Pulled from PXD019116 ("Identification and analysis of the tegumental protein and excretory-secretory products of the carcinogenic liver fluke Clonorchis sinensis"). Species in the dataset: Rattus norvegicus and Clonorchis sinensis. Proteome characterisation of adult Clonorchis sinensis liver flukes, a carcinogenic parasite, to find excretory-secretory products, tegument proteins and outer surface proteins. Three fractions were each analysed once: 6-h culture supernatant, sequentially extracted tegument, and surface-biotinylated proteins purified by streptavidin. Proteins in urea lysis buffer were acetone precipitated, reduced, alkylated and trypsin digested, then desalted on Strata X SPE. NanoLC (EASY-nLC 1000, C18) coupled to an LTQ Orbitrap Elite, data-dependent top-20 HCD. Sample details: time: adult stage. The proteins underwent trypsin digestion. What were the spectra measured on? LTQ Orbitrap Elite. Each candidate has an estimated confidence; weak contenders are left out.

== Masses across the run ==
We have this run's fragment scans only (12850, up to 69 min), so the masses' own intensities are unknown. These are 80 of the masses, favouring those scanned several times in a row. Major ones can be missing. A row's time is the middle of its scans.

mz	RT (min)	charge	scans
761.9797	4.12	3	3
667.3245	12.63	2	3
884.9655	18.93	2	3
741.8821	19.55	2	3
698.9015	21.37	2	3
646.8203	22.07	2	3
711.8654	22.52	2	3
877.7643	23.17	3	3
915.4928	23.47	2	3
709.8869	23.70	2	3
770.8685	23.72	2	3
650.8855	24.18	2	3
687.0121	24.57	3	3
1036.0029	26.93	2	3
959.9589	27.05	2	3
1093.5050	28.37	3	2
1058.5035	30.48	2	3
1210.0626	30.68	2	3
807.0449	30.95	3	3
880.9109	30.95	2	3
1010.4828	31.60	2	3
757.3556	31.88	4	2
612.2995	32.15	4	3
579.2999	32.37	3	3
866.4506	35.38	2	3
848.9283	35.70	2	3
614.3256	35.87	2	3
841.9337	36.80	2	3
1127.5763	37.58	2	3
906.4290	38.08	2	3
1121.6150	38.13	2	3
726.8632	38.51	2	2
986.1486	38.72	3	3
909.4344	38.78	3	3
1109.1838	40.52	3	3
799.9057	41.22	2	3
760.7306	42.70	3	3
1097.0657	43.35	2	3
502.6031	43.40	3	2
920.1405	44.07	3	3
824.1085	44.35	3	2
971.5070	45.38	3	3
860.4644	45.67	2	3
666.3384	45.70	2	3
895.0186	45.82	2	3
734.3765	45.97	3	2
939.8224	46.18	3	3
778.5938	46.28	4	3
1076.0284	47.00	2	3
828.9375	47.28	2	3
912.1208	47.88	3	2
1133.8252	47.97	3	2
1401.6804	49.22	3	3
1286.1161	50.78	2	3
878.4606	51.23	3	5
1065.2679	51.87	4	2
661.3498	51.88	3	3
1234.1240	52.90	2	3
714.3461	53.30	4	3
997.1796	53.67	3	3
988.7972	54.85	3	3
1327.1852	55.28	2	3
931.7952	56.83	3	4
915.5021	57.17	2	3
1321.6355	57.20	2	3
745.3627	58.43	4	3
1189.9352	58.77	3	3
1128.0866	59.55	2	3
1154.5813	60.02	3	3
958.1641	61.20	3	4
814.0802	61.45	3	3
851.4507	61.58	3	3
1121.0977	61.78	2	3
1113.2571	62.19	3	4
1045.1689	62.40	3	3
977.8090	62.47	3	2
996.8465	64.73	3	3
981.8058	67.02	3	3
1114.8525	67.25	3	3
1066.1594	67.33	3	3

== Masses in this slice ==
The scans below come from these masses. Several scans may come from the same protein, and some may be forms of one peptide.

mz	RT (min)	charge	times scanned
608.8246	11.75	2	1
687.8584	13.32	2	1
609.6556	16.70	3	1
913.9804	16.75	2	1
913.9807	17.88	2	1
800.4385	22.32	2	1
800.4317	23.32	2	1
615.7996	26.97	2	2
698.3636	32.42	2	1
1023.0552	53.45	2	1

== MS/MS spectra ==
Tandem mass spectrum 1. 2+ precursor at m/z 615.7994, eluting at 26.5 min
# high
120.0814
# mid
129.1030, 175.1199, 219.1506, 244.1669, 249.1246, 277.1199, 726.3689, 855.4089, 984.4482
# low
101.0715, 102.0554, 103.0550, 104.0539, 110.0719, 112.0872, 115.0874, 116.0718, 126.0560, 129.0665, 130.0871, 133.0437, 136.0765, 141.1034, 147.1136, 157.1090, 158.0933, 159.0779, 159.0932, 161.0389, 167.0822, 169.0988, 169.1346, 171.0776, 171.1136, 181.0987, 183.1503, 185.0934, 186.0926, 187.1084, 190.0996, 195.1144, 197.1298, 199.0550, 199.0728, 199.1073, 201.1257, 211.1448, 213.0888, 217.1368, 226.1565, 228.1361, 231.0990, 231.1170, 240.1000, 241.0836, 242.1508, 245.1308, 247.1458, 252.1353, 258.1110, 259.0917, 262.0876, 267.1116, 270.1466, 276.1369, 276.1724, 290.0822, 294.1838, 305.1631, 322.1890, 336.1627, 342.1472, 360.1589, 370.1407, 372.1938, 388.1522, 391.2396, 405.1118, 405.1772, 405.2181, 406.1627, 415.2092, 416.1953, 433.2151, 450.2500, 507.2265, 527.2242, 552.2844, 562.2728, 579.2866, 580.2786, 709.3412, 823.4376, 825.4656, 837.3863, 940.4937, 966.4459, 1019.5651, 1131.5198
Interpretation: VFEEFEQFR [99%]
Identified fragments:
imm(Q): 101.0715
imm(E): 102.0554
imm(R-NH3): 112.0872
imm(F): 120.0814
y1-H2O: 157.1090
y1-NH3: 158.0933
y1: 175.1199
a2: 219.1506
internal EE-CO: 231.0990
internal EQ-H2O: 240.1000
internal EE-H2O: 241.0836
b2: 247.1458
internal FE-CO: 249.1246
internal EQ: 258.1110
internal EE: 259.0917
internal QF: 276.1369
internal FE: 277.1199
y2-NH3: 305.1631
y2: 322.1890
internal FEE-H2O: 388.1522
internal FEQ: 405.1772
internal FEE: 406.1627
y3: 450.2500
y4-NH3: 562.2728
y4: 579.2866
y5-NH3: 709.3412
y5: 726.3689
y6-H2O: 837.3863
y6: 855.4089
y7-H2O: 966.4459
y7: 984.4482
y8: 1131.5198

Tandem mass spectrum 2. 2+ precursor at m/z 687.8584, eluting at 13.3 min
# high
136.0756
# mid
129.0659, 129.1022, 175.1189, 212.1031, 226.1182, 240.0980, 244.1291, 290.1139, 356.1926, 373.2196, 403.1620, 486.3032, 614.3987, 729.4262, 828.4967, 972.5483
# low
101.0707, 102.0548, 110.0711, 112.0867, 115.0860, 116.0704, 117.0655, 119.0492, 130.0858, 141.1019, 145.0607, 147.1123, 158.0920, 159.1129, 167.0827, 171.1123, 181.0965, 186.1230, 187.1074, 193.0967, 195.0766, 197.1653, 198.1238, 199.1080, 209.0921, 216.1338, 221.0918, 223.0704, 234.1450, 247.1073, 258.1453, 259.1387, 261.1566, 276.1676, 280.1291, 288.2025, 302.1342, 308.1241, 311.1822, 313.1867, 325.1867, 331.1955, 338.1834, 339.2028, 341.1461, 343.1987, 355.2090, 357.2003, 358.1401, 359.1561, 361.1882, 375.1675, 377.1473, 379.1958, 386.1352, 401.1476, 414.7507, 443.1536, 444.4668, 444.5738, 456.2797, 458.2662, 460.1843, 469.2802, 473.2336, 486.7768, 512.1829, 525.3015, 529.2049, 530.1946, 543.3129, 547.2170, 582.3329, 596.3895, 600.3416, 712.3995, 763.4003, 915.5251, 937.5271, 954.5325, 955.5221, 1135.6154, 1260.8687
Interpretation: (-17.03)-QQYGSVDKLPTR [99%]
Identified fragments:
imm(Q): 101.0707
imm(R-NH3): 112.0867
internal GS-CO: 117.0655
imm(Y): 136.0756
internal GS: 145.0607
y1-NH3: 158.0920
internal SV-CO: 159.1129
internal PT-CO: 171.1123
y1: 175.1189
internal PT-H2O: 181.0965
internal SV: 187.1074
internal YG-CO: 193.0967
internal PT: 199.1080
a2: 212.1031
internal DK-CO: 216.1338
internal YG: 221.0918
b2-NH3: 223.0704
b2: 240.0980
internal DK: 244.1291
y2-NH3: 259.1387
y2: 276.1676
internal YGS-H2O: 290.1139
internal SVD: 302.1342
internal YGS: 308.1241
internal VDK: 343.1987
y3-H2O: 355.2090
y3-NH3: 356.1926
internal GSVD: 359.1561
y3: 373.2196
a3: 375.1675
b3-NH3: 386.1352
b3: 403.1620
y7++: 414.7507
b4-NH3: 443.1536
internal VDKL: 456.2797
y8++: 458.2662
b4: 460.1843
y4-NH3: 469.2802
y4: 486.3032
y9++: 486.7768
b5-H2O: 529.2049
b5: 547.2170
y5-H2O: 596.3895
y5: 614.3987
y6-NH3: 712.3995
y6: 729.4262
y7: 828.4967
y8: 915.5251
y9-H2O: 954.5325
y9-NH3: 955.5221
y9: 972.5483
y10: 1135.6154

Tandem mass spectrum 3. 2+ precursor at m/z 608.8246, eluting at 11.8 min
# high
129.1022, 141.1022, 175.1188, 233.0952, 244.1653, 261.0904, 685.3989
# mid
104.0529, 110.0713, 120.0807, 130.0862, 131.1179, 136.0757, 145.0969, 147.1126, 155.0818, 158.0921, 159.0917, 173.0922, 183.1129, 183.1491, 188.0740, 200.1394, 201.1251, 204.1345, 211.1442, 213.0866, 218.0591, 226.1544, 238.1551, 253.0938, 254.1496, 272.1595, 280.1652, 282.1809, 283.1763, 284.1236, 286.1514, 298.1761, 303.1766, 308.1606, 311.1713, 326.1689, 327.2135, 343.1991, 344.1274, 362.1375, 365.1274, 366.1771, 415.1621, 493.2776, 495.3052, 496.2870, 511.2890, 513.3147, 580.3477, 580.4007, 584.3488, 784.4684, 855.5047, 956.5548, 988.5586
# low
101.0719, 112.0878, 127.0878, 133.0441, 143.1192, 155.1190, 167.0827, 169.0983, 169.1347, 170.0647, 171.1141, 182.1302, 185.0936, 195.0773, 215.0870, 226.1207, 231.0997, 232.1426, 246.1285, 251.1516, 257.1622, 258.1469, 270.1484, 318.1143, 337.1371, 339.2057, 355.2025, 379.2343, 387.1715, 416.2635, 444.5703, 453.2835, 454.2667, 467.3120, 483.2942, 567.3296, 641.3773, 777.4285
Interpretation: METAVTAPIAGR [99%]
Identified fragments:
imm(M): 104.0529
imm(R-NH3): 112.0878
y1-NH3: 158.0921
y1: 175.1188
y2: 232.1426
a2: 233.0952
internal TAV-H2O: 254.1496
b2: 261.0904
internal TAV: 272.1595
internal API: 282.1809
y3-NH3: 286.1514
y3: 303.1766
internal PIAG: 339.2057
y7++: 343.1991
b3-H2O: 344.1274
b3: 362.1375
b4-H2O: 415.1621
y4: 416.2635
y5-NH3: 496.2870
y5: 513.3147
y6-NH3: 567.3296
y6: 584.3488
y7: 685.3989
y8: 784.4684
y9: 855.5047
y10: 956.5548

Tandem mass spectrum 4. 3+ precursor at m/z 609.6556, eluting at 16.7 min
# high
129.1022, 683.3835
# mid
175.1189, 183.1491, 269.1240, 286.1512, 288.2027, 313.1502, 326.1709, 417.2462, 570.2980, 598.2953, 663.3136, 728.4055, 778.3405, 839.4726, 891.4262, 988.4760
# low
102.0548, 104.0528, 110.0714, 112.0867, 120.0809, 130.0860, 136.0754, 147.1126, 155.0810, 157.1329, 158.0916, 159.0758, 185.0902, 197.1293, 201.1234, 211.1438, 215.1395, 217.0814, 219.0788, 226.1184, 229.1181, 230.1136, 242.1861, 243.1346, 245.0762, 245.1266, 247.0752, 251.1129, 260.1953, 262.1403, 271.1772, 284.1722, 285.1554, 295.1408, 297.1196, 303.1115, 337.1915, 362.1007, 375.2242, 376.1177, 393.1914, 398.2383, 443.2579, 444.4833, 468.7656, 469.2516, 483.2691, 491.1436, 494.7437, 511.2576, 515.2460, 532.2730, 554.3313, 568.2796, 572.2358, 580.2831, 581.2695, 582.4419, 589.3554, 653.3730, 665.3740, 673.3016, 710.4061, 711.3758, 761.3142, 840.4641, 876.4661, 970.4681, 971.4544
Interpretation: ERPGASLKPLDMDELR [99%]
Identified fragments:
a1: 102.0548
imm(M): 104.0528
imm(R-NH3): 112.0867
internal PG: 155.0810
y1-NH3: 158.0916
internal AS: 159.0758
y1: 175.1189
internal PL-CO: 183.1491
internal SL: 201.1234
internal PL: 211.1438
internal EL-CO: 215.1395
internal DE-CO: 217.0814
internal DM-CO: 219.0788
internal PGA: 226.1184
internal LD: 229.1181
internal LK: 242.1861
internal EL: 243.1346
internal DE: 245.0762
internal DM: 247.0752
b2-NH3: 269.1240
y2-NH3: 271.1772
b2: 286.1512
y2: 288.2027
internal PGAS: 313.1502
internal PLD: 326.1709
internal DMD: 362.1007
internal MDE: 376.1177
y3: 417.2462
b9++: 468.7656
a5: 483.2691
internal DMDE: 491.1436
y8++: 494.7437
b5: 511.2576
y4-NH3: 515.2460
y4: 532.2730
internal PGASLK: 554.3313
a6: 570.2980
internal PLDMD: 572.2358
b6-H2O: 580.2831
b6-NH3: 581.2695
b6: 598.2953
y5: 663.3136
a7: 683.3835
b7: 711.3758
y6-NH3: 761.3142
y6: 778.3405
b8: 839.4726
y7: 891.4262
y8-H2O: 970.4681
y8-NH3: 971.4544
y8: 988.4760

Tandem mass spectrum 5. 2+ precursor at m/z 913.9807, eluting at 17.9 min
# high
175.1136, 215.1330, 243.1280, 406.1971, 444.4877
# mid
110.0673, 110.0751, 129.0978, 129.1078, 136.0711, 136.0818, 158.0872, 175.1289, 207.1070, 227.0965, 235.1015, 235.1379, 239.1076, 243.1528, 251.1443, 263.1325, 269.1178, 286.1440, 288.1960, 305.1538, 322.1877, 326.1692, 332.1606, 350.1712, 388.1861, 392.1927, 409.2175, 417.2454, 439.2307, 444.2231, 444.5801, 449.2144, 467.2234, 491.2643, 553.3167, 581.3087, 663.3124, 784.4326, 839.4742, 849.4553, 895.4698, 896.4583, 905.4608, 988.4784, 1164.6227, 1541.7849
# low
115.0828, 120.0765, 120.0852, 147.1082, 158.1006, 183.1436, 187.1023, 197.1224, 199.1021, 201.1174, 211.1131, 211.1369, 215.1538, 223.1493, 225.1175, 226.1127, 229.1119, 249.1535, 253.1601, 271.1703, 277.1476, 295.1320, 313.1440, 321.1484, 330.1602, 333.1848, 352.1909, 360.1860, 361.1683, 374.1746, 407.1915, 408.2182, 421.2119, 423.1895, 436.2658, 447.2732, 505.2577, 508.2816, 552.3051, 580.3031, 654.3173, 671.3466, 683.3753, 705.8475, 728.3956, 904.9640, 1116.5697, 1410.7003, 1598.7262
Same neutral mass as scan 4, at another charge. The peaks in common include scan 4's b8, y3, y5 and y8.
Interpretation: ERPGASLKPLDMDELR [80%]
Identified fragments:
y3: 417.2454
y5: 663.3124
b13++: 705.8475
b8: 839.4742
y15++: 849.4553
precursor-H2O++: 904.9640
precursor-NH3++: 905.4608
y8: 988.4784
y9: 1116.5697
b11: 1164.6227
b13: 1410.7003
y14: 1541.7849

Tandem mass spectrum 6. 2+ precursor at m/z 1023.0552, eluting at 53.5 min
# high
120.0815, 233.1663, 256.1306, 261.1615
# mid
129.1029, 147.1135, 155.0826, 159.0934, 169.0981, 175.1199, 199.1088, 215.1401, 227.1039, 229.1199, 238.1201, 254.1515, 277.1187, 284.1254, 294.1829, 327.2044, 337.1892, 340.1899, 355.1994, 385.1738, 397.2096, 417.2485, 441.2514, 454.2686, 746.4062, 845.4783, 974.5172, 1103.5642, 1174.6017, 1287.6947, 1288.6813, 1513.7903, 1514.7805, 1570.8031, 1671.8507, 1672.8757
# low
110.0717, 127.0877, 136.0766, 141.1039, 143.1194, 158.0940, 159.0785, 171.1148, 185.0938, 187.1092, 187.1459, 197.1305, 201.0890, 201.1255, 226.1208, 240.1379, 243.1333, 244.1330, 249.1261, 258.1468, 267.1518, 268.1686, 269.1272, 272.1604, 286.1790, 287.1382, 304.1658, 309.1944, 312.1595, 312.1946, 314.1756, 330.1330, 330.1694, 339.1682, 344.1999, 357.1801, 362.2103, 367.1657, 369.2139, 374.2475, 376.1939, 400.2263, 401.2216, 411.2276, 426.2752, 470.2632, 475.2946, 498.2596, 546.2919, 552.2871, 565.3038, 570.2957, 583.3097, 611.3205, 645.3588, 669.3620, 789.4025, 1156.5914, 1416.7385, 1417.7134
Interpretation: IFLTGPEIAEEVTVELER [99%]
Identified fragments:
imm(F): 120.0815
y1-NH3: 158.0940
y1: 175.1199
a2: 233.1663
internal TGP-H2O: 238.1201
internal LTG-H2O: 254.1515
internal TGP: 256.1306
b2: 261.1615
internal LTG: 272.1604
internal GPE: 284.1254
y2-NH3: 287.1382
y2: 304.1658
internal EVT-H2O: 312.1595
internal EIA: 314.1756
internal AEE: 330.1330
internal EVT: 330.1694
internal PEI: 340.1899
internal FLT-H2O: 344.1999
internal FLT: 362.2103
internal LTGP: 369.2139
b3: 374.2475
internal TGPE: 385.1738
internal GPEI: 397.2096
y3-NH3: 400.2263
internal PEIA: 411.2276
y3: 417.2485
b4: 475.2946
y4: 546.2919
y9++: 552.2871
y5: 645.3588
y6: 746.4062
y7: 845.4783
y8: 974.5172
y9: 1103.5642
y10-H2O: 1156.5914
y10: 1174.6017
y11: 1287.6947
y12: 1416.7385
y13: 1513.7903
y14: 1570.8031
y15: 1671.8507

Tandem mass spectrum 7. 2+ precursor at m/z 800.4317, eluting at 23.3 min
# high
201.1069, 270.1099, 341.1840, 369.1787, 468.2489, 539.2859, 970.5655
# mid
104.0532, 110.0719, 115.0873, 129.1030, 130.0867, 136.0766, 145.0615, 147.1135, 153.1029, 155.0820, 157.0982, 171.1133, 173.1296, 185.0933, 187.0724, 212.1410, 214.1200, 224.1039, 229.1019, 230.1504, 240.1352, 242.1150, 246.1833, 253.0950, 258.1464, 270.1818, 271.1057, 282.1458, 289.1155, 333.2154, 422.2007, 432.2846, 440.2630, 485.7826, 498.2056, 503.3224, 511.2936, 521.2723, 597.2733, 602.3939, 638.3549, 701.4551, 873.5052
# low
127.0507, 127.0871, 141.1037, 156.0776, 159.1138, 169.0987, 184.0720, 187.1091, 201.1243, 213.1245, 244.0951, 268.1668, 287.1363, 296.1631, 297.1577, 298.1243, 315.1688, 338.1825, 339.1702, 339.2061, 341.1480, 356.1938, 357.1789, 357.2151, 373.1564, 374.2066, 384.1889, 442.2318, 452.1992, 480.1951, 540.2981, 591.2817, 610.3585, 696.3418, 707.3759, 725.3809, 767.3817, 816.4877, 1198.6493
Interpretation: GSIGSPMPGDVVAVSVK [99%]
Identified fragments:
imm(M): 104.0532
b2-H2O: 127.0507
y1-H2O: 129.1030
y1-NH3: 130.0867
b2: 145.0615
y1: 147.1135
internal GSP-H2O: 224.1039
a3: 230.1504
b3-H2O: 240.1352
internal GSP: 242.1150
y2: 246.1833
b3: 258.1464
internal PGD: 270.1099
internal VVA: 270.1818
b4-H2O: 297.1577
b4: 315.1688
y3: 333.2154
internal VAVS: 357.2151
internal PGDV: 369.1787
internal GSPM: 373.1564
b5-H2O: 384.1889
y4: 432.2846
internal PGDVV: 468.2489
y10++: 485.7826
internal PMPGD: 498.2056
y5: 503.3224
internal PGDVVA: 539.2859
internal PMPGDV: 597.2733
y6: 602.3939
y7: 701.4551
y8: 816.4877
y9: 873.5052
y10: 970.5655
y12: 1198.6493

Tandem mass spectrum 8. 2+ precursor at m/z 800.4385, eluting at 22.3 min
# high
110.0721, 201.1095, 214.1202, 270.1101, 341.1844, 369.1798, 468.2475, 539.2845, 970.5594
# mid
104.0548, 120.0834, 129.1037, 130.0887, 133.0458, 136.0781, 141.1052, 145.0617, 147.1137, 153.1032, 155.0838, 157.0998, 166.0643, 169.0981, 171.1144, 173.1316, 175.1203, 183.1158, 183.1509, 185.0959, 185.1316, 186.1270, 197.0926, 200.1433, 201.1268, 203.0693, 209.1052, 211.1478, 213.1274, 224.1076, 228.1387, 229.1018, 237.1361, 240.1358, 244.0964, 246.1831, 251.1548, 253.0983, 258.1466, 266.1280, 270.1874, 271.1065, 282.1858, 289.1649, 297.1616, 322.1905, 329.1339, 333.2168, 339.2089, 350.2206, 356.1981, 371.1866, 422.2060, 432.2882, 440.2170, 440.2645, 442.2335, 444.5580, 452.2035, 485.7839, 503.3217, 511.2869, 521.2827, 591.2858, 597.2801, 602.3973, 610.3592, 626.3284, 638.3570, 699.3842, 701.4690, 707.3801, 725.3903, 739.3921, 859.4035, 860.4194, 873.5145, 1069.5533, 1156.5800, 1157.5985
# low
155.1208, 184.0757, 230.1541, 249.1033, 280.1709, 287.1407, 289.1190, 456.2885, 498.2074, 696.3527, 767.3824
Same precursor as scan 7. Shared peaks include scan 7's y3, y4, y5, y6, y7, y9, y10 and y10++.
Interpretation: GSIGSPMPGDVVAVSVK [99%]
Identified fragments:
imm(M): 104.0548
y1-H2O: 129.1037
y1-NH3: 130.0887
b2: 145.0617
y1: 147.1137
a3: 230.1541
b3-H2O: 240.1358
y2: 246.1831
b3: 258.1466
b4-H2O: 297.1616
y3: 333.2168
y4: 432.2882
y10++: 485.7839
y5: 503.3217
y6: 602.3973
y7: 701.4690
y9: 873.5145
y10: 970.5594

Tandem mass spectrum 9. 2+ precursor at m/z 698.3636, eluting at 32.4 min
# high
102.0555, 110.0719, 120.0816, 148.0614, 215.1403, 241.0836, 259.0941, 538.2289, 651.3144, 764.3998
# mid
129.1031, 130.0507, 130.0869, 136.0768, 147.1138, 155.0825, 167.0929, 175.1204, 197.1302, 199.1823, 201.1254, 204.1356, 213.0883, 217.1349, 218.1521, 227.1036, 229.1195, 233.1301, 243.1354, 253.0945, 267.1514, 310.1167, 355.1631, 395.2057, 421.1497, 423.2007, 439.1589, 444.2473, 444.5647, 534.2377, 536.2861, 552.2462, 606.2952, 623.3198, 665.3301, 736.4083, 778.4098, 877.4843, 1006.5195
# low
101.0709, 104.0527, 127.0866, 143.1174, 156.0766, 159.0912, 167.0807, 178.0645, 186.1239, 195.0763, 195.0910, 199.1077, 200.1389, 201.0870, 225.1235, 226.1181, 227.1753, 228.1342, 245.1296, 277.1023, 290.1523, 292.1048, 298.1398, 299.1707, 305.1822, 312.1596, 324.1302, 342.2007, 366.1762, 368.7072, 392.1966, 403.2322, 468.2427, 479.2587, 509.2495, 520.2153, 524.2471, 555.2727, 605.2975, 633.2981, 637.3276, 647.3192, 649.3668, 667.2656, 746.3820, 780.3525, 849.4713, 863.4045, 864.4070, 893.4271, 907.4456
Interpretation: VEGHDLLLEIEE [99%]
Identified fragments:
imm(E): 102.0555
imm(H): 110.0719
y1-H2O: 130.0507
y1: 148.0614
a2: 201.1254
b2: 229.1195
y2-H2O: 259.0941
y2: 277.1023
internal GHD: 310.1167
internal EGH: 324.1302
a4: 395.2057
b4: 423.2007
internal EGHD: 439.1589
b5-H2O: 520.2153
b5: 538.2289
a6: 623.3198
b6-H2O: 633.2981
b6: 651.3144
a7: 736.4083
b7-H2O: 746.3820
b7: 764.3998
b8: 877.4843
b9: 1006.5195

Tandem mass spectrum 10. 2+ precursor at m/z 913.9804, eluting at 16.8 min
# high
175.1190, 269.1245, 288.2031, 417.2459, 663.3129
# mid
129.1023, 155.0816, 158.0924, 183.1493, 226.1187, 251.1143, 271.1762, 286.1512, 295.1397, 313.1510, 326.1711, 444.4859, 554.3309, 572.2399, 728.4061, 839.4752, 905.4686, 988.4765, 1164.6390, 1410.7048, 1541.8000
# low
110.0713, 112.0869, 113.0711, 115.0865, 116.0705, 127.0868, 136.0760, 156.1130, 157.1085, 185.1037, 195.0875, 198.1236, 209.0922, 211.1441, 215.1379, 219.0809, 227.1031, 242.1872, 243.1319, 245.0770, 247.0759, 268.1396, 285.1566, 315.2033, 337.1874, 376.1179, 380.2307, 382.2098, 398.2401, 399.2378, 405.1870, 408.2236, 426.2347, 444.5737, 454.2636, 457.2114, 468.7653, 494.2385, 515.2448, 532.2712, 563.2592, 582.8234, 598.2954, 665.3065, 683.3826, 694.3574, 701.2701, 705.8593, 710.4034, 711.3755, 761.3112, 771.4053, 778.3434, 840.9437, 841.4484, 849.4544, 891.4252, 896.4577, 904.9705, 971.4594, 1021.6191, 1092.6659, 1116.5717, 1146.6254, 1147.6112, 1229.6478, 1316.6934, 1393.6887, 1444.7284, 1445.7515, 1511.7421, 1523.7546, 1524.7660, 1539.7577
Same neutral mass as scan 4, in a different charge state and at about the same time. Shared peaks include scan 4's y1, y2, y3, y4, y5, y6, y7 and y8.
Interpretation: ERPGASLKPLDMDELR [99%]
Identified fragments:
imm(R-NH3): 112.0869
internal PG-CO: 127.0868
internal PG: 155.0816
y1-H2O: 157.1085
y1-NH3: 158.0924
y1: 175.1190
internal PL-CO: 183.1493
internal PL: 211.1441
internal EL-CO: 215.1379
internal DM-CO: 219.0809
internal PGA: 226.1187
internal LK: 242.1872
internal EL: 243.1319
internal DE: 245.0770
internal DM: 247.0759
b2-H2O: 268.1396
b2-NH3: 269.1245
y2-NH3: 271.1762
b2: 286.1512
y2: 288.2031
internal PGAS: 313.1510
internal PLD: 326.1711
internal MDE: 376.1179
y3-H2O: 399.2378
y3: 417.2459
internal PGASL: 426.2347
internal KPLD: 454.2636
internal PLDM: 457.2114
b9++: 468.7653
b5-NH3: 494.2385
y4-NH3: 515.2448
y4: 532.2712
internal PGASLK: 554.3309
internal PLDMD: 572.2399
b11++: 582.8234
b6: 598.2954
y5: 663.3129
a7: 683.3826
b13++: 705.8593
b7: 711.3755
y6-NH3: 761.3112
y14++: 771.4053
y6: 778.3434
b8: 839.4752
y15-NH3++: 840.9437
y15-NH3++ iso1: 841.4484
y15++: 849.4544
y7: 891.4252
precursor-H2O++: 904.9705
precursor-NH3++: 905.4686
y8-NH3: 971.4594
y8: 988.4765
y9: 1116.5717
b11-H2O: 1146.6254
b11-NH3: 1147.6112
b11: 1164.6390
y10: 1229.6478
y11: 1316.6934
b13-NH3: 1393.6887
b13: 1410.7048
y14-NH3: 1524.7660
b14: 1539.7577
y14: 1541.8000

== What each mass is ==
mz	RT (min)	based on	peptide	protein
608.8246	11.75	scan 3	METAVTAPIAGR	Pyruvate carboxylase (A0A8T1LZE6)
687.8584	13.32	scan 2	(-17.03)-QQYGSVDKLPTR	Pyruvate carboxylase (A0A8T1LZE6)
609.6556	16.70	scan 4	ERPGASLKPLDMDELR	Pyruvate carboxylase (A0A8T1LZE6)
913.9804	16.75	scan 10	ERPGASLKPLDMDELR	Pyruvate carboxylase (A0A8T1LZE6)
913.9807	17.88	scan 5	ERPGASLKPLDMDELR (uncertain)	Pyruvate carboxylase (A0A8T1LZE6), if the peptide is right
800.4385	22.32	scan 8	GSIGSPMPGDVVAVSVK	Pyruvate carboxylase (A0A8T1LZE6)
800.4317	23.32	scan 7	GSIGSPMPGDVVAVSVK	Pyruvate carboxylase (A0A8T1LZE6)
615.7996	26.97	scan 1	VFEEFEQFR	Pyruvate carboxylase (A0A8T1LZE6)
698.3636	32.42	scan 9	VEGHDLLLEIEE	Pyruvate carboxylase (A0A8T1LZE6)
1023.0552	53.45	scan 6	IFLTGPEIAEEVTVELER	Pyruvate carboxylase (A0A8T1LZE6)

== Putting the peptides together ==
- Scans 1, 2, 3, 4, 6, 7, 8, 9 and 10: 7 peptides of Pyruvate carboxylase (CSKR_100146, A0A8T1LZE6). These scans cover residues 983-998, 1023-1061, 1116-1132, 1151-1162 and 1174-1185 of its 1185 residues. Scan 5 may belong here too.